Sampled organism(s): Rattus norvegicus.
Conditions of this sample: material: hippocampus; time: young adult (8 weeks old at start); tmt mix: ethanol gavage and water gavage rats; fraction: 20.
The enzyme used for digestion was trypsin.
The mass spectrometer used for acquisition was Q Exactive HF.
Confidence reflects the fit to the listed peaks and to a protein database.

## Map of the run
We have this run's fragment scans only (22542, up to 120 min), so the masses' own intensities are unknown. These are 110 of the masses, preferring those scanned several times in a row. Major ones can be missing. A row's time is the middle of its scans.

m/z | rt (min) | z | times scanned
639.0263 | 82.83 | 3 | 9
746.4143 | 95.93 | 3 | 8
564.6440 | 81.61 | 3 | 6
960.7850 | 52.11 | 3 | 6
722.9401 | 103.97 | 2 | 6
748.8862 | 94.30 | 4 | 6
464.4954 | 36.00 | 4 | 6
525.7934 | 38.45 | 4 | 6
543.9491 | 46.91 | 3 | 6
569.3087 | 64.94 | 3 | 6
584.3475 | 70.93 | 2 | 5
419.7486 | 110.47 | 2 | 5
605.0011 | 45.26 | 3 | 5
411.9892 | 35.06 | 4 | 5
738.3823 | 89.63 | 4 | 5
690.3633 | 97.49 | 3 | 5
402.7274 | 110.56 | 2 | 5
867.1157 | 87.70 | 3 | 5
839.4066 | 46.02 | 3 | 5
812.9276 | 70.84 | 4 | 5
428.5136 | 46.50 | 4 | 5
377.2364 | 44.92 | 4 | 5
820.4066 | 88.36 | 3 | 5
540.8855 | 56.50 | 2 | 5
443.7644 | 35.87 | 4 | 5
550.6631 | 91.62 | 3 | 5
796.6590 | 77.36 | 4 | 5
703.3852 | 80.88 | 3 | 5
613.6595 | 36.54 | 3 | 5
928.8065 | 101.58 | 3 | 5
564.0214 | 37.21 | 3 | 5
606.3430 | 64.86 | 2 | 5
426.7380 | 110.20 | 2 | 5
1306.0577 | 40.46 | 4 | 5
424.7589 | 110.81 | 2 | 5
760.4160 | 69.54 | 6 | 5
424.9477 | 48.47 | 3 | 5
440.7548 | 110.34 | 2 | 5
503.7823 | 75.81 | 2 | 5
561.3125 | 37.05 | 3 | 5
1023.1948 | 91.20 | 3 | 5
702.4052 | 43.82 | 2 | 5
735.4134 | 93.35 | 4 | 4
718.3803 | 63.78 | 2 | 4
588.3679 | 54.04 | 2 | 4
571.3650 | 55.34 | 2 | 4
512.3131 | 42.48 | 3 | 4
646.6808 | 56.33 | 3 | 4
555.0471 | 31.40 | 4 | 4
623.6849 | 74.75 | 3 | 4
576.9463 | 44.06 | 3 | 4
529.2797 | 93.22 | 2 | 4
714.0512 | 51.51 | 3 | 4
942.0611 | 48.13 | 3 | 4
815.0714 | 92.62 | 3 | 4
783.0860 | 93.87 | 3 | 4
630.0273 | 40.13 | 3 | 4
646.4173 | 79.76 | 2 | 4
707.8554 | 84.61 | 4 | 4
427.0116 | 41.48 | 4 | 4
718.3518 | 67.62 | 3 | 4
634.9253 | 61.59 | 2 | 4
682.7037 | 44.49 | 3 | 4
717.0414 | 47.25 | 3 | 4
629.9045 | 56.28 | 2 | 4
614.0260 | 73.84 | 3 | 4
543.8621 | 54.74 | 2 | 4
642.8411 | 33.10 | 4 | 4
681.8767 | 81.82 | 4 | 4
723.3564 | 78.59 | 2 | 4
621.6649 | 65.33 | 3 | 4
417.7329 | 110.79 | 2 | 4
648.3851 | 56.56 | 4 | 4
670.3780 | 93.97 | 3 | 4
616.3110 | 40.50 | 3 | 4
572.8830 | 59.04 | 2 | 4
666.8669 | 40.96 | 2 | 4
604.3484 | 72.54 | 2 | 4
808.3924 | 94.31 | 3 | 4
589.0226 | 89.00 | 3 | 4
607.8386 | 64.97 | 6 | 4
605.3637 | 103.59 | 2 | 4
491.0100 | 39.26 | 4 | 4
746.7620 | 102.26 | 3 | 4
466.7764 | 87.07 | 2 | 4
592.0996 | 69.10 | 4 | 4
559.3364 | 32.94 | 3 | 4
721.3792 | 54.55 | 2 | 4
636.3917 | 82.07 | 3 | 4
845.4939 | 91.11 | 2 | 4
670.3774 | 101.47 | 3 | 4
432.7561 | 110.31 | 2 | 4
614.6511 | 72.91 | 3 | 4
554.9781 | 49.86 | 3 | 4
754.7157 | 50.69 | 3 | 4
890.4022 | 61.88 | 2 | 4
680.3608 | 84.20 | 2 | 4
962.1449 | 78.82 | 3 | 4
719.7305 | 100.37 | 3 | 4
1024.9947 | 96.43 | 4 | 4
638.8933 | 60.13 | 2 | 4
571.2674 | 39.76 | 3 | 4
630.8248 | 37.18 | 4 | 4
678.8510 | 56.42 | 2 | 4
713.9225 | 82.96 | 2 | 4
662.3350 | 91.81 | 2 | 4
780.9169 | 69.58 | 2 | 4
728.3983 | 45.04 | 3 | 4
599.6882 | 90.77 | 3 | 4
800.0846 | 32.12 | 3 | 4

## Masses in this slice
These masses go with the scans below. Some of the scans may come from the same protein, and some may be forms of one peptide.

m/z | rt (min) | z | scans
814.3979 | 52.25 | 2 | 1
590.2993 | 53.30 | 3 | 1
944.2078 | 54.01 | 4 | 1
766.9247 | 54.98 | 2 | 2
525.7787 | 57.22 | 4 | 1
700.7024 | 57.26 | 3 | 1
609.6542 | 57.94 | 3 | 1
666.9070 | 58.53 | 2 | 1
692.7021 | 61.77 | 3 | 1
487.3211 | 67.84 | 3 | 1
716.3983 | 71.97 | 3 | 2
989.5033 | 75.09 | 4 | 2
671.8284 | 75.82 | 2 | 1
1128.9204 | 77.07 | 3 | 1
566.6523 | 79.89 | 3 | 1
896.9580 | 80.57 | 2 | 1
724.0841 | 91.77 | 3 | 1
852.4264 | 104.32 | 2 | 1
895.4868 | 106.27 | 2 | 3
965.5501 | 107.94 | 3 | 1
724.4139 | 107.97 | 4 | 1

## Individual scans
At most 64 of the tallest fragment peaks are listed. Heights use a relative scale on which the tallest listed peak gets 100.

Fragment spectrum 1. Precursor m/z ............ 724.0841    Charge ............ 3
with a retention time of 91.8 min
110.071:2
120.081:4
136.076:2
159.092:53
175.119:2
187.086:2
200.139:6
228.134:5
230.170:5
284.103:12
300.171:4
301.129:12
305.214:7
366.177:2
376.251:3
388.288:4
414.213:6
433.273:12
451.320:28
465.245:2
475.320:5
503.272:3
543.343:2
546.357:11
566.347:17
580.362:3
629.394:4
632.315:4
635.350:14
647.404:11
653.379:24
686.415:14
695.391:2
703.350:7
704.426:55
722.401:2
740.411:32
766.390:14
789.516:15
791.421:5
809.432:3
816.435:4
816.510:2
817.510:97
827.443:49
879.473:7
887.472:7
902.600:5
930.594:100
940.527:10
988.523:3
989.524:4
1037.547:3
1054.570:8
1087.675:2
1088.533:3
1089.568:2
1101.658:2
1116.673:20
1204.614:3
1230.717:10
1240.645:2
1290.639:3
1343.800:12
Annotated peaks:
| m/z | ion |
|---|---|
| 930.594 | b6 |
| 817.510 | b5 |
| 704.426 | b4 |
| 159.092 | imm. W |
| 827.443 | y5 |
| 740.411 | y4 |
| 451.320 | y1 |
| 653.379 | y3 |
| 1116.673 | b7 |
| 566.347 | y2 |
| 789.516 | a5 |
| 686.415 | b4-H2O |
| 301.129 | internal-WN |
| 433.273 | b1 |
| 1343.800 | b9 |
| 647.404 | b3 |
| 546.357 | b2 |
| 940.527 | y6 |
| 1230.717 | b8 |
| 1054.570 | y7 |
| 305.214 | tag ion |
| 414.213 | internal-LWN |
| 200.139 | internal-NL-CO |
| 902.600 | a6 |
| 228.134 | internal-NL |
| 629.394 | b3-H2O |
| 300.171 | internal-LW |
| 809.432 | y5-H2O |
| 1037.547 | y7-NH3 |
| 722.401 | y4-H2O |
| 1240.645 | y8 |
Call: [TMTpro]-QITGLLWNLSSSDK[TMTpro]
Estimated confidence: confident, 99%
Other candidates: -
Source protein: Isoform 2 of Plakophilin-2 (Pkp2, F1M7L9-2)

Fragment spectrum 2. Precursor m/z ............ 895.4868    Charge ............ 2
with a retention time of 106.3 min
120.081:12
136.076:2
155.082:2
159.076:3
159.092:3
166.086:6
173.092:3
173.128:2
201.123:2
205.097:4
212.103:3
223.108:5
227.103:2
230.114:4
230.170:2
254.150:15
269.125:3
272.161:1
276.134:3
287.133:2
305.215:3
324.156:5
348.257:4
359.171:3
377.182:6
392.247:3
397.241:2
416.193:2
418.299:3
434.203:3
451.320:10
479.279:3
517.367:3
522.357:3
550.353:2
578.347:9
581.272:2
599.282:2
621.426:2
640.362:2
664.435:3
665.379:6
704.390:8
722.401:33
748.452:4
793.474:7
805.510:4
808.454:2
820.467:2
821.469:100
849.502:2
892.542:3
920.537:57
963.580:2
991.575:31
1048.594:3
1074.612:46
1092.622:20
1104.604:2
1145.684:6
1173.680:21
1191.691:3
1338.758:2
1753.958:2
Annotated peaks:
| m/z | ion |
|---|---|
| 821.469 | b6 |
| 920.537 | b7 |
| 1074.612 | b9-H2O |
| 722.401 | b5 |
| 991.575 | b8 |
| 1173.680 | b10-H2O |
| 1092.622 | b9 |
| 254.150 | internal-VAT-H2O |
| 120.081 | imm. F |
| 578.347 | b3 |
| 704.390 | b5-H2O |
| 793.474 | a6 |
| 665.379 | b4 |
| 377.182 | y4-H2O |
| 166.086 | y1 |
| 223.108 | y2 |
| 324.156 | y3 |
| 230.114 | internal-GAT |
| 205.097 | y2-H2O |
| 434.203 | y5-H2O |
| 159.076 | internal-TG |
| 173.092 | internal-AT |
| 276.134 | internal-FGA |
| 392.247 | b1 |
| 305.215 | tag ion |
| 892.542 | a7 |
| 479.279 | b2 |
| 1191.691 | b10 |
| 212.103 | internal-GAT-H2O |
| 581.272 | y6-H2O |
| 599.282 | y6 |
| 201.123 | internal-TV |
| 963.580 | a8 |
| 155.082 | internal-AT-H2O |
| 1338.758 | b11 |
| 173.128 | internal-TV-CO |
| 550.353 | a3 |
| 287.133 | internal-GATG |
| 272.161 | internal-VAT |
Call: [TMTpro]-SSVSGVVATVFGATGF
Estimated confidence: confident, 99%
Other candidates: -
Source protein: NADH dehydrogenase [ubiquinone] 1 alpha subcomplex subunit 9, mitochondrial (Ndufa9, Q5BK63)

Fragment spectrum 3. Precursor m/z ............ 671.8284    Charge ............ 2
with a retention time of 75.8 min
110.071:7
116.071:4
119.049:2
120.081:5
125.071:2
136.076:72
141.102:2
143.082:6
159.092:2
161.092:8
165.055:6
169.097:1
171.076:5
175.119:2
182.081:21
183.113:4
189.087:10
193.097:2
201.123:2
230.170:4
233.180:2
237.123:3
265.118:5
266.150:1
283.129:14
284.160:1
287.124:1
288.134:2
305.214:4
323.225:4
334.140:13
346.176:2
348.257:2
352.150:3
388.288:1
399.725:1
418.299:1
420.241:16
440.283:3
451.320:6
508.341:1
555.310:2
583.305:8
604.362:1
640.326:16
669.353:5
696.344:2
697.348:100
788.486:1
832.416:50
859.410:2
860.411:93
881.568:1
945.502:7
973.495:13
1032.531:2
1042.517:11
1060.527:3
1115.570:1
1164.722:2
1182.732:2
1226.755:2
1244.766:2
Annotated peaks:
| m/z | ion |
|---|---|
| 697.348 | b4 |
| 860.411 | b5 |
| 136.076 | imm. Y |
| 832.416 | a5 |
| 182.081 | y1 |
| 640.326 | b3 |
| 420.241 | b1 |
| 283.129 | y2 |
| 973.495 | b6 |
| 1042.517 | b7-H2O |
| 189.087 | internal-ST |
| 161.092 | internal-ST-CO |
| 583.305 | b2 |
| 945.502 | a6 |
| 265.118 | y2-H2O |
| 669.353 | a4 |
| 171.076 | internal-ST-H2O |
| 183.113 | internal-LS-H2O |
| 305.214 | tag ion |
| 1060.527 | b7 |
| 352.150 | y3-H2O |
| 201.123 | internal-LS |
| 555.310 | a2 |
| 1032.531 | a7 |
Call: [TMTpro]-DYGGYLSTY
Estimated confidence: confident, 99%
Other candidates: -
Source protein: A-type potassium channel modulatory protein DPP6 (Dpp6, P46101)

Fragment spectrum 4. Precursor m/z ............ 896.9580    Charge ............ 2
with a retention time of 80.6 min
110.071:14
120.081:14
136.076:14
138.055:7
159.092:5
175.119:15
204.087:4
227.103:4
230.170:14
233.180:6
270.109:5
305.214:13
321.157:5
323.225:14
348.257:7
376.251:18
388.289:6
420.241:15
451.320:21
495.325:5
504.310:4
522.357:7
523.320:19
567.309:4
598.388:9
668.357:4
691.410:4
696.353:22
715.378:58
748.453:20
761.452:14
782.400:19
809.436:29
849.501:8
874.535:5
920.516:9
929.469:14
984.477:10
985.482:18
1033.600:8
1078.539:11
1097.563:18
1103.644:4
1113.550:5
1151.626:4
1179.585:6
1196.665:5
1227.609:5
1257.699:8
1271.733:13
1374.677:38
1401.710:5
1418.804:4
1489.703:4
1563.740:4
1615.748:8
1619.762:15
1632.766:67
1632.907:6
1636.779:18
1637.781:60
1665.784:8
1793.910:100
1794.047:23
Annotated peaks:
| m/z | ion |
|---|---|
| 715.378 | y5 |
| 809.436 | b4 |
| 696.353 | b3 |
| 1097.563 | y9 |
| 175.119 | y1 |
| 420.241 | b1 |
| 136.076 | imm. Y |
| 120.081 | imm. F |
| 305.214 | tag ion |
| 1078.539 | b7 |
| 984.477 | y8 |
| 1179.585 | b8 |
| 270.109 | internal-PGD |
| 321.157 | y2-NH3 |
| 668.357 | a3 |
| 567.309 | b2 |
Call: [TMTpro]-DFELPGDTLYYR
Estimated confidence: confident, 99%
Other candidates: -
Source protein: Zinc finger ZZ-type and EF-hand domain containing 1 (Zzef1, D3ZG78)

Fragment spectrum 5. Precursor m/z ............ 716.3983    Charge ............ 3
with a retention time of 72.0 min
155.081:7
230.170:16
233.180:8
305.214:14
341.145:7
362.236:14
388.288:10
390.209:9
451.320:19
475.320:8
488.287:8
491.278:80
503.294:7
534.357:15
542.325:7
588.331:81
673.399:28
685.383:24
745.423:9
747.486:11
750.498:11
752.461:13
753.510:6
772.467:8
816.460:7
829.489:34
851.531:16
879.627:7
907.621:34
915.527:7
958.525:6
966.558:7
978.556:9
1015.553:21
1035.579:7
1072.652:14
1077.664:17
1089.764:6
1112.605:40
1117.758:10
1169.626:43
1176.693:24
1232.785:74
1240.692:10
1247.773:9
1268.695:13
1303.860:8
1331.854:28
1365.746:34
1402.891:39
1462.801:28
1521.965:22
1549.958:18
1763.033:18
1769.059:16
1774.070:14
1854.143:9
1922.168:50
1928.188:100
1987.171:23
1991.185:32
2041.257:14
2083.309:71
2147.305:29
Annotated peaks:
| m/z | ion |
|---|---|
| 588.331 | b3 |
| 491.278 | b2 |
| 1169.626 | y13 |
| 1112.605 | y12 |
| 829.489 | y9 |
| 1365.746 | y15 |
| 673.399 | y7 |
| 1462.801 | y16 |
| 685.383 | b4 |
| 1015.553 | y11 |
| 362.236 | b1 |
| 305.214 | tag ion |
| 1268.695 | y14 |
| 978.556 | b7 |
| 390.209 | y4 |
| 488.287 | internal-PPPPV |
| 772.467 | y8 |
| 1035.579 | b8 |
| 341.145 | internal-GPGE |
| 503.294 | y5 |
| 958.525 | y10 |
Call: [TMTpro]-GEPPPPVGPGEGVGLLGTGR
Estimated confidence: confident, 99%
Other candidates: -
Source protein: Mitogen-activated protein kinase kinase kinase 12 (Map3k12, Q63796)

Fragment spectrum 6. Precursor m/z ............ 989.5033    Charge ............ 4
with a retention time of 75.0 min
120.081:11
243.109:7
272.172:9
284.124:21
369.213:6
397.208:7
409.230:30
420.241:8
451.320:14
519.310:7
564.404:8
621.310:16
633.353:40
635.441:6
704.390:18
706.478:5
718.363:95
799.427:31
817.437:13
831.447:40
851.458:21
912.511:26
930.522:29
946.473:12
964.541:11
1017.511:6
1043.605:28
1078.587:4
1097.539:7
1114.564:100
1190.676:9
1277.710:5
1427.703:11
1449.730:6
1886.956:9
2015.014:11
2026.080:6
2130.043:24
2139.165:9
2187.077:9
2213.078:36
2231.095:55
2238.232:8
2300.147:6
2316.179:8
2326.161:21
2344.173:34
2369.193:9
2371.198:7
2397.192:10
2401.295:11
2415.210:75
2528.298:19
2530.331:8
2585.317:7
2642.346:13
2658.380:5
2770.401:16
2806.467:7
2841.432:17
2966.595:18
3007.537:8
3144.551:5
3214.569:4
Annotated peaks:
| m/z | ion |
|---|---|
| 1114.564 | y10 |
| 718.363 | y6 |
| 2415.210 | b19 |
| 2231.095 | b17 |
| 633.353 | b3 |
| 831.447 | y7 |
| 2213.078 | b17-H2O |
| 2344.173 | b18 |
| 799.427 | b5-H2O |
| 409.230 | y3 |
| 930.522 | b6 |
| 1043.605 | b7 |
| 912.511 | b6-H2O |
| 2130.043 | b16 |
| 2326.161 | b18-H2O |
| 284.124 | internal-PAD |
| 2528.298 | b20 |
| 2841.432 | b24 |
| 2770.401 | b23 |
| 621.310 | y5 |
| 817.437 | b5 |
| 2642.346 | b22 |
| 946.473 | y8 |
| 120.081 | imm. F |
| 1427.703 | y14 |
| 2015.014 | b15 |
| 2397.192 | b19-H2O |
| 1886.956 | b14 |
| 1190.676 | b8 |
| 272.172 | y2 |
| 420.241 | b1 |
| 2316.179 | a18 |
| 2585.317 | b21 |
| 397.208 | internal-PADL |
| 243.109 | internal-GGQ |
| 1097.539 | y10-NH3 |
| 519.310 | b2 |
| 1017.511 | y9 |
| 1277.710 | b9 |
Call: [TMTpro]-DVNPSILFSSQQEHQDTLALGGQAPADLPPDHPR
Estimated confidence: confident, 99%
Other candidates: -
Source protein: Auxilin (Dnajc6, A0A8I6AMT9)

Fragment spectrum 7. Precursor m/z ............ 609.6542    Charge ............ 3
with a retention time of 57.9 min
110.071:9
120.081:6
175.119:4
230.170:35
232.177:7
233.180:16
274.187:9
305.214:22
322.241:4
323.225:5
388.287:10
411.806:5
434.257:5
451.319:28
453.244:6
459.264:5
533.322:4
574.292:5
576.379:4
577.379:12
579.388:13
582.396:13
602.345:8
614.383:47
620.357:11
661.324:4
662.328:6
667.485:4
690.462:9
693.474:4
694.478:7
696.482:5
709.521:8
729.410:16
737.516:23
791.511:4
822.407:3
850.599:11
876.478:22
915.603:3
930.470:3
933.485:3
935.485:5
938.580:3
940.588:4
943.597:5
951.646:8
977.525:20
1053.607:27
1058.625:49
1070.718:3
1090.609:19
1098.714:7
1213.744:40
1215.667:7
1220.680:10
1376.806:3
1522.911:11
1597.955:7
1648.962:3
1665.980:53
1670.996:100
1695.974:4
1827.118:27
Annotated peaks:
| m/z | ion |
|---|---|
| 305.214 | tag ion |
| 620.357 | b3 |
| 274.187 | y2 |
| 602.345 | b3-H2O |
| 662.328 | y6 M+1 |
| 574.292 | y5 |
| 434.257 | b1 |
| 175.119 | y1 |
| 533.322 | b2 |
| 661.324 | y6 |
Call: [TMTpro]-EVSLGC[Carbamidomethyl]TLSGQDVR via the M+2 peak
Estimated confidence: likely, 65%
Other candidates: none of these, unlikely, 35%
Source protein: Beta-2-syntrophin (Sntb2, D3ZMX6), if the peptide is right

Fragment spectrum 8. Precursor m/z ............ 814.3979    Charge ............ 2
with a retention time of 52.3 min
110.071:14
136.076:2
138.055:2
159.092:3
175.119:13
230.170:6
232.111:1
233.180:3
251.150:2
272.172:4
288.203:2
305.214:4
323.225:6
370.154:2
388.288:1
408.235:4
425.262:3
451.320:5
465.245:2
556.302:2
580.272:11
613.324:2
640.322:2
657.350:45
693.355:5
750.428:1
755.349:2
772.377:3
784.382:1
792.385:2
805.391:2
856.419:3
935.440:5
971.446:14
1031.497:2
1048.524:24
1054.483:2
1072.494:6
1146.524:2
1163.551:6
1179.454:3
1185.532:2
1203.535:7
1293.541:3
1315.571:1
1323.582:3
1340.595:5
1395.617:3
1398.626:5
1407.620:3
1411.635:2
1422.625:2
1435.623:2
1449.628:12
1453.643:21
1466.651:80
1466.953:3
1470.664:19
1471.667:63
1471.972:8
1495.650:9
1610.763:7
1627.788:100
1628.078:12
Annotated peaks:
| m/z | ion |
|---|---|
| 1627.788 | prec |
| 657.350 | y5 |
| 1048.524 | y8 |
| 971.446 | b5 |
| 110.071 | imm. H |
| 175.119 | y1 |
| 580.272 | b2 |
| 1203.535 | b7 |
| 1163.551 | y9 |
| 1072.494 | b6 |
| 693.355 | b3 |
| 1340.595 | b8 |
| 935.440 | y7 |
| 305.214 | tag ion |
| 408.235 | y3-NH3 |
| 772.377 | y6 |
| 425.262 | y3 |
| 856.419 | b4 |
| 755.349 | y6-NH3 |
| 465.245 | b1 |
| 1146.524 | y9-NH3 |
| 640.322 | y5-NH3 |
| 288.203 | y2 |
| 805.391 | prec-H2O++ |
| 1185.532 | b7-H2O |
| 1054.483 | b6-H2O |
| 556.302 | y4 |
| 370.154 | internal-TMH |
| 1031.497 | y8-NH3 |
| 136.076 | imm. Y |
Call: [TMTpro]-C[Carbamidomethyl]DIYDTMHLR
Estimated confidence: confident, 99%
Other candidates: -
Source protein: NADH dehydrogenase [ubiquinone] 1 alpha subcomplex subunit 9, mitochondrial (Ndufa9, Q5BK63)

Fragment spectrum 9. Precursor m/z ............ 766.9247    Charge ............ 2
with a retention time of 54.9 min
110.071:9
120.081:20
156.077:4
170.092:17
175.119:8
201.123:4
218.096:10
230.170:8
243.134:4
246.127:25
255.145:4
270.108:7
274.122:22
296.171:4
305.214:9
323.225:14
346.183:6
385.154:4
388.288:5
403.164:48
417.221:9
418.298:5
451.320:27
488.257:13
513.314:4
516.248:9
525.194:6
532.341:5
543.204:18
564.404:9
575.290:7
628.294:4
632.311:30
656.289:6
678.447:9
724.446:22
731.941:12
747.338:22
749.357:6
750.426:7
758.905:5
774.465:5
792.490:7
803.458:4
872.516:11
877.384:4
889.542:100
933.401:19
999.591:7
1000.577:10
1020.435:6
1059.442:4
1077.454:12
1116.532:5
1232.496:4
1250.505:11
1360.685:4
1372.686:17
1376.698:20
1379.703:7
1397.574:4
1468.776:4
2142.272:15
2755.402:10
Annotated peaks:
| m/z | ion |
|---|---|
| 889.542 | y5 |
| 403.164 | b3 |
| 451.320 | y1 |
| 246.127 | a2 |
| 274.122 | b2 |
| 488.257 | a4 |
| 872.516 | y5-NH3 |
| 1000.577 | y6-NH3 |
| 516.248 | b4 |
| 564.404 | y2 |
| 678.447 | y3 |
| 305.214 | tag ion |
| 792.490 | y4 |
| 385.154 | b3-H2O |
Call: C[Carbamidomethyl]LELQPNNLK[TMTpro]
Estimated confidence: confident, 99%
Other candidates: -
Source protein: PEX5-related protein (Pex5l, Q925N3)

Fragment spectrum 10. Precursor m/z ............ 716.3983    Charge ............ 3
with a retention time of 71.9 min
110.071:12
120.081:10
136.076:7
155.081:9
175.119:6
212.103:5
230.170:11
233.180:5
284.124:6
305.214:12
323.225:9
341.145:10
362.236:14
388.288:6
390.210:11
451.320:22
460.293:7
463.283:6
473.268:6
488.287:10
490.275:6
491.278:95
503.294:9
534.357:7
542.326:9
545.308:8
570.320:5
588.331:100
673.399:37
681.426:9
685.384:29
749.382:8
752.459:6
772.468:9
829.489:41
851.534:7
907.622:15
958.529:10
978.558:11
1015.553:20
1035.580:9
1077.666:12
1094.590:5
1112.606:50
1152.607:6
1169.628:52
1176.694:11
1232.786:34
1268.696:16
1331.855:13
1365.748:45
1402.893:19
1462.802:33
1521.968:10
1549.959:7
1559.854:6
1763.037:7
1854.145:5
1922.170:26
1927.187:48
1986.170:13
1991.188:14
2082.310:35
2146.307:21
The same precursor as scan 5 and at about the same time. The peaks in common include that scan's y9, y10, y11, y12, y13, y14, y15 and y16.
Annotated peaks:
| m/z | ion |
|---|---|
| 588.331 | b3 |
| 491.278 | b2 |
| 1169.628 | y13 |
| 1112.606 | y12 |
| 1365.748 | y15 |
| 829.489 | y9 |
| 673.399 | y7 |
| 1462.802 | y16 |
| 685.384 | b4 |
| 1015.553 | y11 |
| 1268.696 | y14 |
| 362.236 | b1 |
| 305.214 | tag ion |
| 978.558 | b7 |
| 390.210 | y4 |
| 488.287 | internal-PPPPV |
| 341.145 | internal-GPGE |
| 958.529 | y10 |
| 1035.580 | b8 |
| 155.081 | internal-GP |
| 503.294 | y5 |
| 772.468 | y8 |
| 545.308 | internal-PPPPVG |
| 1559.854 | y17 |
| 463.283 | a2 |
| 175.119 | y1 |
| 1152.607 | y13-NH3 |
| 284.124 | internal-PGE |
| 473.268 | b2-H2O |
| 570.320 | b3-H2O |
| 212.103 | internal-GPG |
| 1094.590 | y12-H2O |
Call: [TMTpro]-GEPPPPVGPGEGVGLLGTGR
Estimated confidence: confident, 99%
Other candidates: -
Source protein: Mitogen-activated protein kinase kinase kinase 12 (Map3k12, Q63796)

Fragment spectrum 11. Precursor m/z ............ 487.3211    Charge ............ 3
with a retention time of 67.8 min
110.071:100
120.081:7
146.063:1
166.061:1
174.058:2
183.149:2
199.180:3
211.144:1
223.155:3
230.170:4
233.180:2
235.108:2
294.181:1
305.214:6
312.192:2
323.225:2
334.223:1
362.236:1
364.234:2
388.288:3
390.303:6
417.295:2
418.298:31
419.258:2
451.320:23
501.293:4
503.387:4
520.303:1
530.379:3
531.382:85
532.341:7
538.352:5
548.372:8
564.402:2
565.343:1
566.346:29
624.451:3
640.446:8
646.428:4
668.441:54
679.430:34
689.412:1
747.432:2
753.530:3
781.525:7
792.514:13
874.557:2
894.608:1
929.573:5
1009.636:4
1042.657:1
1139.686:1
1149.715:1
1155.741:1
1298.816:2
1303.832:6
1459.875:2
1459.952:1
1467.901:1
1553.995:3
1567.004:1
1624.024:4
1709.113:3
Annotated peaks:
| m/z | ion |
|---|---|
| 110.071 | imm. H |
| 531.382 | b2 |
| 668.441 | b3 |
| 679.430 | y3 |
| 418.298 | b1 |
| 451.320 | y1 |
| 792.514 | y4 |
| 640.446 | a3 |
| 781.525 | b4 |
| 305.214 | tag ion |
| 390.303 | a1 |
| 929.573 | y5 |
| 503.387 | a2 |
| 1009.636 | b6 |
| 753.530 | a4 |
| 364.234 | internal-LHL |
| 564.402 | y2 |
| 1459.952 | prec |
| 1042.657 | y6 |
Call: [TMTpro]-ILHLDLK[TMTpro]
Estimated confidence: likely, 70%
Other candidates: [TMTpro]-IIHLDLK[TMTpro], unlikely, 15%; [TMTpro]-LLHLDLK[TMTpro], unlikely, 15%
Source protein: Myosin light chain kinase 3 (Mylk3, E9PT87) (or a close relative)

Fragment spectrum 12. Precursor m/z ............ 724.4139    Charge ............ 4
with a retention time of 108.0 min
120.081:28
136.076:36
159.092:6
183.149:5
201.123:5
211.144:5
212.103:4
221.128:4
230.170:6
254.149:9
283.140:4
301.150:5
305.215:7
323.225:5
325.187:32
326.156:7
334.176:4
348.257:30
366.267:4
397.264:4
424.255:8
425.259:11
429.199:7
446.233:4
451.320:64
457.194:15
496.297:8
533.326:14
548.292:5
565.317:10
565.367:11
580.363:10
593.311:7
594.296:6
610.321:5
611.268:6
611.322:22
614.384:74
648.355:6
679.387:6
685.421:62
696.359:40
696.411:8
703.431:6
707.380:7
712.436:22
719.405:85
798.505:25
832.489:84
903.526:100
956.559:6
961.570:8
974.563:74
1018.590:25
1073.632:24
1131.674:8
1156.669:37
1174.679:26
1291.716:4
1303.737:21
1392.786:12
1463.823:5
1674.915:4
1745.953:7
Annotated peaks:
| m/z | ion |
|---|---|
| 903.526 | b5 |
| 719.405 | b3 |
| 832.489 | b4 |
| 614.384 | y2 |
| 974.563 | b6 |
| 451.320 | y1 |
| 685.421 | y3 |
| 1156.669 | b8-H2O |
| 136.076 | imm. Y |
| 120.081 | imm. F |
| 1174.679 | b8 |
| 1018.590 | y6 |
| 798.505 | y4 |
| 1073.632 | b7 |
| 1303.737 | b9-H2O |
| 533.326 | b2 |
| 1392.786 | b10 |
| 961.570 | y5 |
| 1131.674 | y7 |
| 305.215 | tag ion |
| 1745.953 | b15-H2O |
| 159.092 | imm. W |
| 679.387 | y10-NH3++ |
| 956.559 | b6-H2O |
| 1463.823 | b11 |
| 301.150 | internal-AAGT |
| 201.123 | internal-VT |
| 1674.915 | b14-H2O |
| 334.176 | internal-LGY |
Call: [TMTpro]-VEWIAAVTFAAGTAALGYLAYK[TMTpro]
Estimated confidence: confident, 99%
Other candidates: -
Source protein: CDGSH iron-sulfur domain-containing protein 1 (Cisd1, B0K020)

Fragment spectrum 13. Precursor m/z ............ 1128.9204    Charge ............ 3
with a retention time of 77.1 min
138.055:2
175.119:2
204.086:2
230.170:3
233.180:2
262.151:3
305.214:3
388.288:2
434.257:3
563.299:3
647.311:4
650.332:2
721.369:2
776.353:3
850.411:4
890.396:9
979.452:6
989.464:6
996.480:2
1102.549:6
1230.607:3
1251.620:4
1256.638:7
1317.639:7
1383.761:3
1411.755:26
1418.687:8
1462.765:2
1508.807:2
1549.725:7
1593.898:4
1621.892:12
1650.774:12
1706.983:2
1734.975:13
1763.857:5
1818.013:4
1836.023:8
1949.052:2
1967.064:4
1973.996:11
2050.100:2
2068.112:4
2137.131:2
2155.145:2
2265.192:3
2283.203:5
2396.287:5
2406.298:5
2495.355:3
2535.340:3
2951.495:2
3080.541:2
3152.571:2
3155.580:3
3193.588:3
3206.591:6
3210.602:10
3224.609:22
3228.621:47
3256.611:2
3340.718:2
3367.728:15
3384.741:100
Annotated peaks:
| m/z | ion |
|---|---|
| 3384.741 | prec |
| 1411.755 | b7 |
| 1734.975 | b10 |
| 1621.892 | b9 |
| 1650.774 | y14 |
| 1973.996 | y17 |
| 890.396 | y7 |
| 1836.023 | b11 |
| 1418.687 | y12 |
| 1317.639 | y11 |
| 1549.725 | y13 |
| 989.464 | y8 |
| 979.452 | b6 |
| 1102.549 | y9 |
| 1763.857 | y15 |
| 2283.203 | b15 |
| 2406.298 | y18 |
| 2396.287 | b16 |
| 850.411 | b5 |
| 2068.112 | b13 |
| 1593.898 | a9 |
| 1818.013 | b11-H2O |
| 647.311 | y5 |
| 1967.064 | b12 |
| 1383.761 | a7 |
| 262.151 | y2 |
| 2265.192 | b15-H2O |
| 1230.607 | y10 |
| 434.257 | b1 |
| 3193.588 | b23-NH3 |
| 2495.355 | b17 |
| 563.299 | b2 |
| 305.214 | tag ion |
| 776.353 | y6 |
| 2535.340 | y19 |
| 721.369 | b4 |
| 1706.983 | a10 |
| 2951.495 | y23 |
| 1949.052 | b12-H2O |
| 1508.807 | b8 |
| 175.119 | y1 |
| 2155.145 | b14 |
| 2137.131 | b14-H2O |
| 650.332 | b3 |
| 2050.100 | b13-H2O |
Call: [TMTpro]-EESAEEK[TMTpro]PLLTMTSQLVNEQQESR
Estimated confidence: confident, 99%
Other candidates: -
Source protein: PEX5-related protein (Pex5l, Q925N3)

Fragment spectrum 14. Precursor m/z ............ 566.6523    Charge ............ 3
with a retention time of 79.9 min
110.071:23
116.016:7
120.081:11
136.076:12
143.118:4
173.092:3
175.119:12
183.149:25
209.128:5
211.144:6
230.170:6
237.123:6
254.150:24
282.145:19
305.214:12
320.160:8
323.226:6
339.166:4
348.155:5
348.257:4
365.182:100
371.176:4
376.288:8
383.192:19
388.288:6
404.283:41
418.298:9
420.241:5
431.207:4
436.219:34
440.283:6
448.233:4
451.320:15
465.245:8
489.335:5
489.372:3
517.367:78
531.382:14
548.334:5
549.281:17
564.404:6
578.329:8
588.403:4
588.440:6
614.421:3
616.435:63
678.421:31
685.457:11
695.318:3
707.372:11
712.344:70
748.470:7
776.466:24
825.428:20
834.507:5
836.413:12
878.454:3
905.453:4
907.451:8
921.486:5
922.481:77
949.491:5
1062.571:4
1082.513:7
Annotated peaks:
| m/z | ion |
|---|---|
| 517.367 | b2 |
| 922.481 | y7 |
| 712.344 | y5 |
| 616.435 | b3 |
| 404.283 | b1 |
| 183.149 | internal-PI-CO |
| 776.466 | b4 |
| 825.428 | y6 |
| 549.281 | y4 |
| 305.214 | tag ion |
| 175.119 | y1 |
| 136.076 | imm. Y |
| 376.288 | a1 |
| 748.470 | a4 |
| 1082.513 | y8 |
| 211.144 | internal-PI |
| 588.440 | a3 |
| 431.207 | y3-NH3 |
| 905.453 | y7-NH3 |
| 371.176 | internal-C[Carbamidomethyl]PI |
| 448.233 | y3 |
| 695.318 | y5-NH3 |
| 489.372 | a2 |
Call: [TMTpro]-VLVC[Carbamidomethyl]PIYTC[Carbamidomethyl]LR
Estimated confidence: confident, 99%
Other candidates: -
Source protein: Cap binding complex dependent translation initiation factor (Ctif, D3ZD47)

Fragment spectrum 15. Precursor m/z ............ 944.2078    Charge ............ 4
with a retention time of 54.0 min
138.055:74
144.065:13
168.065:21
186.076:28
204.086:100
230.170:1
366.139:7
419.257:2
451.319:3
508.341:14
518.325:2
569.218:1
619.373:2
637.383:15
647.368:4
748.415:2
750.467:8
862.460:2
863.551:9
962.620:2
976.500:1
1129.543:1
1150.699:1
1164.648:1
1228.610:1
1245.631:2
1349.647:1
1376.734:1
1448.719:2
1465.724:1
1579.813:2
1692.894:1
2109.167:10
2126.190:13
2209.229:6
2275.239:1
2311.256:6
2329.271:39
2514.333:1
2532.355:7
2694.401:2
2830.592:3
Annotated peaks:
| m/z | ion |
|---|---|
| 204.086 | HexNAc oxonium |
| 138.055 | HexNAc fragment oxonium |
| 2329.271 | Y1 |
| 186.076 | HexNAc-H2O oxonium |
| 168.065 | HexNAc-2H2O oxonium |
| 637.383 | y3 |
| 508.341 | y2 |
| 2126.190 | Y0 |
| 144.065 | HexNAc fragment oxonium |
| 863.551 | y5 |
| 750.467 | y4 |
| 2532.355 | Y2 |
| 366.139 | HexHexNAc oxonium |
| 647.368 | b3 |
| 451.319 | y1 |
| 518.325 | b2 |
| 1245.631 | b9-H2O |
| 419.257 | b1 |
| 2694.401 | Y3 |
| 962.620 | y6 |
| 862.460 | b5 |
| 619.373 | a3 |
| 748.415 | b4 |
| 976.500 | b6 |
| 1376.734 | b10 |
| 1150.699 | y8 |
Call: [TMTpro]-NVETNNSTVLIEGK[TMTpro] with an N-glycan of about 1648 Da, composition not settled
Estimated confidence: probable, 90%
Other candidates: -
Source protein: A-type potassium channel modulatory protein DPP6 (Dpp6, P46101)

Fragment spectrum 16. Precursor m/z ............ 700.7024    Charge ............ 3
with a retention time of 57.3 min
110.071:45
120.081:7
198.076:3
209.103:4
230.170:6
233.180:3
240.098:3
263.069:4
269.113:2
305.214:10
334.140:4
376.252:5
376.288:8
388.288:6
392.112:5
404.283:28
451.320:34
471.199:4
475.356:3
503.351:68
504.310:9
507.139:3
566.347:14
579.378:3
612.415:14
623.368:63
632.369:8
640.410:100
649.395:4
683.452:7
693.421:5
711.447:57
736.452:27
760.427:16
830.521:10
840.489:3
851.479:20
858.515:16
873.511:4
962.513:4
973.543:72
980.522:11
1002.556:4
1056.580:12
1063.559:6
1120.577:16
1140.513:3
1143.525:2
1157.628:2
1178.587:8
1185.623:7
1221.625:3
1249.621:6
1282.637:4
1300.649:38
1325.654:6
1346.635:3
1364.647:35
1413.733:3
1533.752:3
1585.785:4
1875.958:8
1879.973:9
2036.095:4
Annotated peaks:
| m/z | ion |
|---|---|
| 640.410 | b3 |
| 973.543 | b6 |
| 503.351 | b2 |
| 623.368 | y3 |
| 711.447 | b4 |
| 110.071 | imm. H |
| 1300.649 | b9-CH4SO |
| 1364.647 | b9 |
| 451.320 | y1 |
| 404.283 | b1 |
| 736.452 | y4 |
| 851.479 | y5 |
| 1120.577 | b7 |
| 858.515 | b5 |
| 566.347 | y2 |
| 612.415 | a3 |
| 1056.580 | b7-CH4SO |
| 980.522 | y6 |
| 305.214 | tag ion |
| 830.521 | a5 |
| 1178.587 | y8-CH4SO |
| 376.288 | a1 |
| 1185.623 | b8-CH4SO |
| 120.081 | imm. F |
| 683.452 | a4 |
| 1249.621 | b8 |
| 1325.654 | y9-CH4SO |
| 1063.559 | y7-CH4SO |
| 392.112 | internal-DM[Oxidation]E |
| 962.513 | y6-H2O |
| 471.199 | internal-HAFD |
| 209.103 | internal-HA |
| 1585.785 | b12-CH4SO |
| 263.069 | internal-DM[Oxidation] |
| 334.140 | internal-AFD |
| 507.139 | internal-DM[Oxidation]ED |
| 1221.625 | a8 |
| 1533.752 | y11-CH4SO |
| 1346.635 | b9-H2O |
| 1413.733 | b10-CH4SO |
| 475.356 | a2 |
Call: [TMTpro]-VVHAFDM[Oxidation]EDLGDK[TMTpro]
Estimated confidence: confident, 99%
Other candidates: -
Source protein: CDGSH iron-sulfur domain-containing protein 1 (Cisd1, B0K020)
Further peaks fit a co-eluting peptide: [TMTpro]-AQQQLEQEFNQK[TMTpro], charge 3, m/z 700.38; its peaks: b2 504.310, y2 579.378, b3 632.369, y3 693.421, b4 760.427, y4 840.489, b5 873.511, b6 1002.556

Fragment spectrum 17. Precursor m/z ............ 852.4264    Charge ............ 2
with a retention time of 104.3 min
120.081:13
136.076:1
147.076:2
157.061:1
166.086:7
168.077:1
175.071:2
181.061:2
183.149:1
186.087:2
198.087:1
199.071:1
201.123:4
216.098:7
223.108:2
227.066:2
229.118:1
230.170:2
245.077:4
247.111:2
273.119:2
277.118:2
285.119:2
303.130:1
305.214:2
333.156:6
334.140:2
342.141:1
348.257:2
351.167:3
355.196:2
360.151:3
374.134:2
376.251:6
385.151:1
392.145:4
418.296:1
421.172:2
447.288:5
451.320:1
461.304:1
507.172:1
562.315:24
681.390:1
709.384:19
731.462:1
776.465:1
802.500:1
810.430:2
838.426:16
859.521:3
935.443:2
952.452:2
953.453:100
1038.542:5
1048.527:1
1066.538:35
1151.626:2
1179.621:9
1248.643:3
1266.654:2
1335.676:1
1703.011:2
Annotated peaks:
| m/z | ion |
|---|---|
| 953.453 | b6 |
| 1066.538 | b7 |
| 562.315 | b3 |
| 709.384 | b4 |
| 838.426 | b5 |
| 120.081 | imm. F |
| 1179.621 | b8 |
| 216.098 | internal-SQ |
| 166.086 | y1 |
| 333.156 | y3-H2O |
| 376.251 | b1 |
| 447.288 | b2 |
| 1038.542 | a7 |
| 201.123 | internal-LS |
| 245.077 | internal-ED |
| 392.145 | internal-DFE |
| 1248.643 | b9-H2O |
| 360.151 | internal-SSQG |
| 351.167 | y3 |
| 334.140 | y3-NH3 |
| 175.071 | internal-SS |
| 935.443 | b6-H2O |
| 348.257 | a1 |
| 186.087 | internal-QG |
| 273.119 | internal-SQG |
| 1266.654 | b9 |
| 305.214 | tag ion |
| 1151.626 | a8 |
| 421.172 | y4-NH3 |
| 223.108 | y2 |
| 374.134 | internal-DFE-H2O |
| 147.076 | internal-SS-CO |
| 285.119 | internal-SSQ-H2O |
| 810.430 | a5 |
| 277.118 | internal-FE |
| 227.066 | internal-ED-H2O |
| 157.061 | internal-SS-H2O |
| 1048.527 | b7-H2O |
| 1335.676 | b10-H2O |
| 229.118 | internal-DL |
| 681.390 | a4 |
| 303.130 | internal-SSQ |
| 507.172 | internal-DFED |
| 198.087 | internal-SQ-H2O |
Call: [TMTpro]-AADFEDLLSSQGF
Estimated confidence: confident, 99%
Other candidates: -
Source protein: Auxilin (Dnajc6, A0A8I6AMT9)

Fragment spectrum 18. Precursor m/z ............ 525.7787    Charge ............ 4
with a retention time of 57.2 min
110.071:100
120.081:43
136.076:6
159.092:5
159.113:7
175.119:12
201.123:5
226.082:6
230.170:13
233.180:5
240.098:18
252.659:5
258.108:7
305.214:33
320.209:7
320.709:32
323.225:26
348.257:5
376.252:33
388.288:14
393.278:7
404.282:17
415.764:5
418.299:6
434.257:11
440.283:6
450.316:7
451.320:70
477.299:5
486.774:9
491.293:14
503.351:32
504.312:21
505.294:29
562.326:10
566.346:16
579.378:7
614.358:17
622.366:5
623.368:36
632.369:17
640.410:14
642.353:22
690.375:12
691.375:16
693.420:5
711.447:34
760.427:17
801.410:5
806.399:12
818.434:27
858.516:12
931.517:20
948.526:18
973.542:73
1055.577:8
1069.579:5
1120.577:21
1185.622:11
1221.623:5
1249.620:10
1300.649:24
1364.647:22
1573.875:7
The same neutral mass as scan 16, in a different charge state and at about the same time. The peaks in common include scan 16's b5, b6, b7, b8, b9, y1, y2 and y3.
Annotated peaks:
| m/z | ion |
|---|---|
| 110.071 | imm. H |
| 973.542 | b6 |
| 451.320 | y1 |
| 120.081 | imm. F |
| 623.368 | y3 |
| 711.447 | b4 |
| 305.214 | tag ion |
| 320.709 | b3++ |
| 503.351 | b2 |
| 1300.649 | b9-CH4SO |
| 1364.647 | b9 |
| 1120.577 | b7 |
| 404.282 | b1 |
| 566.346 | y2 |
| 640.410 | b3 |
| 858.516 | b5 |
| 1185.622 | b8-CH4SO |
| 1249.620 | b8 |
| 1221.623 | a8 |
Call: [TMTpro]-VVHAFDM[Oxidation]EDLGDK[TMTpro]
Estimated confidence: confident, 99%
Other candidates: -
Source protein: CDGSH iron-sulfur domain-containing protein 1 (Cisd1, B0K020)

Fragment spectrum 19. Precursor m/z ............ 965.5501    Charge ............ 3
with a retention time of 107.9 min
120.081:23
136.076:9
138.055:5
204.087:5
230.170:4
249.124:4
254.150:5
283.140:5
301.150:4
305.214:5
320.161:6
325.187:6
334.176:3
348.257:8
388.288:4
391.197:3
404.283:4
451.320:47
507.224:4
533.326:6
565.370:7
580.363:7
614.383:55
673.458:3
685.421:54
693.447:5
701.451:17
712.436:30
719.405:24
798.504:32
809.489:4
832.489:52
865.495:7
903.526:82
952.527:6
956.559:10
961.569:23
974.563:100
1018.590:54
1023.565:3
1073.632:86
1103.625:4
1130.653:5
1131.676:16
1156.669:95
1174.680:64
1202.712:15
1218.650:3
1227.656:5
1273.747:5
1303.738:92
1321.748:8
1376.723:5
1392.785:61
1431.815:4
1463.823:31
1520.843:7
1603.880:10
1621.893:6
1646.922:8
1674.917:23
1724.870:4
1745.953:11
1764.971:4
The same neutral mass as scan 12, at another charge and at about the same time. The peaks in common include that scan's b11, y1, y2, y3, y4, y5, y6 and y7.
Annotated peaks:
| m/z | ion |
|---|---|
| 974.563 | b6 |
| 1156.669 | b8-H2O |
| 1303.738 | b9-H2O |
| 1073.632 | b7 |
| 903.526 | b5 |
| 1174.680 | b8 |
| 1392.785 | b10 |
| 614.383 | y2 |
| 1018.590 | y6 |
| 685.421 | y3 |
| 832.489 | b4 |
| 451.320 | y1 |
| 798.504 | y4 |
| 1463.823 | b11 |
| 719.405 | b3 |
| 120.081 | imm. F |
| 1674.917 | b14-H2O |
| 961.569 | y5 |
| 1131.676 | y7 |
| 1202.712 | y8 |
| 1745.953 | b15-H2O |
| 956.559 | b6-H2O |
| 1603.880 | b13-H2O |
| 136.076 | imm. Y |
| 1321.748 | b9 |
| 1520.843 | b12 |
| 533.326 | b2 |
| 1621.893 | b13 |
| 952.527 | y16-NH3++ |
| 320.161 | internal-TFA |
| 1273.747 | y9 |
| 305.214 | tag ion |
| 1431.815 | y11 |
| 301.150 | internal-AAGT |
| 249.124 | internal-TF |
| 404.283 | b1 |
| 1023.565 | y18-NH3++ |
| 334.176 | internal-LGY |
| 391.197 | internal-TFAA |
Call: [TMTpro]-VEWIAAVTFAAGTAALGYLAYK[TMTpro]
Estimated confidence: confident, 99%
Other candidates: -
Source protein: CDGSH iron-sulfur domain-containing protein 1 (Cisd1, B0K020)

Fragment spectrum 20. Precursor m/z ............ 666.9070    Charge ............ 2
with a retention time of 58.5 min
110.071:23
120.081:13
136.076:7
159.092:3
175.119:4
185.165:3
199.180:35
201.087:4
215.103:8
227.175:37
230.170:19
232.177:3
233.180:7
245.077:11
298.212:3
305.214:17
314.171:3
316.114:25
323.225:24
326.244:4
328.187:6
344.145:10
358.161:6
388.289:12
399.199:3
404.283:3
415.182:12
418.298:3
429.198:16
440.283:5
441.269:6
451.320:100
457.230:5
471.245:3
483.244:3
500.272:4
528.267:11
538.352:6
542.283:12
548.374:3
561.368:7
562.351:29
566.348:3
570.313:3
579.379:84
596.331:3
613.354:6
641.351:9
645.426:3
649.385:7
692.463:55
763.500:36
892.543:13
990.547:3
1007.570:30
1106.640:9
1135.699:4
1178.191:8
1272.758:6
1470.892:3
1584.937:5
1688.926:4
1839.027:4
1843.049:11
Annotated peaks:
| m/z | ion |
|---|---|
| 451.320 | y1 |
| 579.379 | y2 |
| 692.463 | y3 |
| 227.175 | b2 |
| 763.500 | y4 |
| 199.180 | a2 |
| 1007.570 | y6 |
| 562.351 | y2-NH3 |
| 316.114 | internal-DEA |
| 305.214 | tag ion |
| 429.198 | internal-DEAI |
| 892.543 | y5 |
| 415.182 | internal-VDEA |
| 245.077 | internal-DE |
| 344.145 | internal-VDE |
| 641.351 | b6 |
| 1106.640 | y7 |
| 215.103 | internal-VD |
| 561.368 | y2-H2O |
| 613.354 | a6 |
| 328.187 | internal-LVD |
| 441.269 | b4 |
| 457.230 | internal-LVDE |
| 201.087 | internal-EA |
| 326.244 | b3 |
| 570.313 | b5 |
| 314.171 | internal-EAI |
| 990.547 | y6-NH3 |
Call: LLVDEAIQK[TMTpro]
Estimated confidence: confident, 99%
Other candidates: -
Source protein: Serine--tRNA ligase, cytoplasmic (Sars1, Q6P799)

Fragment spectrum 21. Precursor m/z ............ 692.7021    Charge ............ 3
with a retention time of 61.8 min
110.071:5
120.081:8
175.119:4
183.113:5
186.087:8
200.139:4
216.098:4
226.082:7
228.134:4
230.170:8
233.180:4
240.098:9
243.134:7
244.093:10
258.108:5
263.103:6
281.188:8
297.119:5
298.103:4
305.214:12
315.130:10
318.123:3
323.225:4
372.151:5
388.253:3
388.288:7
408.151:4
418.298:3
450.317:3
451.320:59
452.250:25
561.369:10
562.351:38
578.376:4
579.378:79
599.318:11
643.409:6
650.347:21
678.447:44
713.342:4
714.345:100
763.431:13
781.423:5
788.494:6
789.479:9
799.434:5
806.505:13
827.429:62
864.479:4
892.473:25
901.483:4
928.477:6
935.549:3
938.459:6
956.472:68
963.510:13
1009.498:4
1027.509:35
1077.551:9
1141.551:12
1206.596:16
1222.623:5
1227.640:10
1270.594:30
Annotated peaks:
| m/z | ion |
|---|---|
| 714.345 | b3 |
| 579.378 | y2 |
| 956.472 | b5 |
| 827.429 | b4 |
| 451.320 | y1 |
| 678.447 | y3 |
| 562.351 | y2-NH3 |
| 1027.509 | b6 |
| 1270.594 | b8 |
| 452.250 | b1 |
| 892.473 | b5-CH4SO |
| 650.347 | b3-CH4SO |
| 1206.596 | b8-CH4SO |
| 806.505 | y4 |
| 963.510 | b6-CH4SO |
| 763.431 | b4-CH4SO |
| 305.214 | tag ion |
| 1141.551 | b7 |
| 599.318 | b2 |
| 561.369 | y2-H2O |
| 244.093 | internal-NE |
| 315.130 | internal-EAN |
| 789.479 | y4-NH3 |
| 1077.551 | b7-CH4SO |
| 240.098 | internal-EQ-H2O |
| 120.081 | imm. F |
| 186.087 | internal-AN |
| 243.134 | internal-LE |
| 226.082 | internal-NE-H2O |
| 938.459 | b5-H2O |
| 788.494 | y4-H2O |
| 928.477 | a5 |
| 263.103 | internal-FD |
| 372.151 | internal-NEQ |
| 799.434 | a4 |
| 297.119 | internal-EAN-H2O |
| 258.108 | internal-EQ |
| 228.134 | internal-QV |
| 216.098 | internal-NE-CO |
| 200.139 | internal-QV-CO |
| 1009.498 | b6-H2O |
| 935.549 | y5 |
Call: [TMTpro]-M[Oxidation]FDLEANEQVQK[TMTpro]
Estimated confidence: confident, 99%
Other candidates: -
Source protein: A-type potassium channel modulatory protein DPP6 (Dpp6, P46101)

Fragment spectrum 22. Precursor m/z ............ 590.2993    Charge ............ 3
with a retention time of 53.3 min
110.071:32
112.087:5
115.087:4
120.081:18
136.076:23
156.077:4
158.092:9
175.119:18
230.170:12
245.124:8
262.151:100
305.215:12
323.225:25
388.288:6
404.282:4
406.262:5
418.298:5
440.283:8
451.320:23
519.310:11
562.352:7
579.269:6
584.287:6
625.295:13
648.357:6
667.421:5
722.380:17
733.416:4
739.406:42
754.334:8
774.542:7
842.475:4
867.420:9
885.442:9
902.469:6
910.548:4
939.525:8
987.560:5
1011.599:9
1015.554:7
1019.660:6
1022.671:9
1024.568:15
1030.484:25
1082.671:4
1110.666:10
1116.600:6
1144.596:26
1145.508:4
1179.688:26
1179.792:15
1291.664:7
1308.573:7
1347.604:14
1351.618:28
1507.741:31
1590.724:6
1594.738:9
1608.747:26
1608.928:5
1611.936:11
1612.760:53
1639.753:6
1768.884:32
Annotated peaks:
| m/z | ion |
|---|---|
| 262.151 | y2 |
| 739.406 | b3 |
| 1768.884 | prec |
| 1507.741 | b9 |
| 1144.596 | b6 |
| 1030.484 | y8 |
| 136.076 | imm. Y |
| 175.119 | y1 |
| 120.081 | imm. F |
| 722.380 | b3-NH3 |
| 625.295 | y5 |
| 305.215 | tag ion |
| 867.420 | y7 |
| 885.442 | b4-NH3 |
| 158.092 | y1-NH3 |
| 754.334 | y6 |
| 245.124 | y2-NH3 |
| 1308.573 | y10 |
| 1015.554 | b5 |
| 1291.664 | b7 |
| 902.469 | b4 |
| 1116.600 | a6 |
| 987.560 | a5 |
| 112.087 | imm. R-NH3 |
| 1145.508 | y9 |
Call: [TMTpro]-RYDYLEFTDSR
Estimated confidence: confident, 99%
Other candidates: -
Source protein: Zinc finger ZZ-type and EF-hand domain containing 1 (Zzef1, D3ZG78)

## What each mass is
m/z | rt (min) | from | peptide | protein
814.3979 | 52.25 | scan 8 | [TMTpro]-C[Carbamidomethyl]DIYDTMHLR | Ndufa9
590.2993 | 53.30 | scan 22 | [TMTpro]-RYDYLEFTDSR | Zzef1
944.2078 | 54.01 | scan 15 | [TMTpro]-NVETNNSTVLIEGK[TMTpro] carrying about 1648 Da of N-glycan of unsettled composition | Dpp6
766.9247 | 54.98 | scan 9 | C[Carbamidomethyl]LELQPNNLK[TMTpro] | Pex5l
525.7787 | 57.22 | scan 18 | [TMTpro]-VVHAFDM[Oxidation]EDLGDK[TMTpro] | Cisd1
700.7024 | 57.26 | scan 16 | [TMTpro]-VVHAFDM[Oxidation]EDLGDK[TMTpro] | Cisd1
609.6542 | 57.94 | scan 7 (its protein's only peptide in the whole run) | [TMTpro]-EVSLGC[Carbamidomethyl]TLSGQDVR via the M+2 peak (uncertain) | Sntb2, if the peptide is right (rests on one peptide)
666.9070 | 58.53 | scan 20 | LLVDEAIQK[TMTpro] | Sars1
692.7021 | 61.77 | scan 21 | [TMTpro]-M[Oxidation]FDLEANEQVQK[TMTpro] | Dpp6
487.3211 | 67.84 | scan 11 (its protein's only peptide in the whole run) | [TMTpro]-ILHLDLK[TMTpro] (I or L uncertain) | Mylk3 (or a close relative) (rests on one peptide)
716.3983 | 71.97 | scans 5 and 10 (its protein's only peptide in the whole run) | [TMTpro]-GEPPPPVGPGEGVGLLGTGR | Map3k12 (rests on one peptide)
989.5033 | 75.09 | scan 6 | [TMTpro]-DVNPSILFSSQQEHQDTLALGGQAPADLPPDHPR | Dnajc6
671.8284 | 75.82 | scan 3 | [TMTpro]-DYGGYLSTY | Dpp6
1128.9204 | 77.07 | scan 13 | [TMTpro]-EESAEEK[TMTpro]PLLTMTSQLVNEQQESR | Pex5l
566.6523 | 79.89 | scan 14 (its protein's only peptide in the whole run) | [TMTpro]-VLVC[Carbamidomethyl]PIYTC[Carbamidomethyl]LR | Ctif (rests on one peptide)
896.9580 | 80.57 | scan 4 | [TMTpro]-DFELPGDTLYYR | Zzef1
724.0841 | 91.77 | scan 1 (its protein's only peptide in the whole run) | [TMTpro]-QITGLLWNLSSSDK[TMTpro] | Pkp2 (rests on one peptide)
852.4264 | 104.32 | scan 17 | [TMTpro]-AADFEDLLSSQGF | Dnajc6
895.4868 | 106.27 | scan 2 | [TMTpro]-SSVSGVVATVFGATGF | Ndufa9
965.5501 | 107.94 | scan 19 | [TMTpro]-VEWIAAVTFAAGTAALGYLAYK[TMTpro] | Cisd1
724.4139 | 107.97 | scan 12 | [TMTpro]-VEWIAAVTFAAGTAALGYLAYK[TMTpro] | Cisd1

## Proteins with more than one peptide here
- Scans 2 and 8: 2 peptides of NADH dehydrogenase [ubiquinone] 1 alpha subcomplex subunit 9, mitochondrial (Ndufa9, Q5BK63). These scans cover residues 49-64 and 86-95 of its 377 residues.
- Scans 3, 15 and 21: 3 peptides of A-type potassium channel modulatory protein DPP6 (Dpp6, P46101). These scans cover residues 163-176, 567-578 and 706-714 of its 859 residues.
- Scans 4 and 22: 2 peptides of Zinc finger ZZ-type and EF-hand domain containing 1 (Zzef1, D3ZG78). These scans cover residues 1134-1144 and 2771-2782 of its 2965 residues.
- Scans 6 and 17: 2 peptides of Auxilin (Dnajc6, A0A8I6AMT9). These scans cover residues 440-473 and 834-846 of its 968 residues.
- Scans 9 and 13: 2 peptides of PEX5-related protein (Pex5l, Q925N3). These scans cover residues 28-51 and 362-371 of its 602 residues.
- Scans 12, 16, 18 and 19: 2 peptides of CDGSH iron-sulfur domain-containing protein 1 (Cisd1, B0K020). These scans cover residues 11-32 and 56-68 of its 108 residues.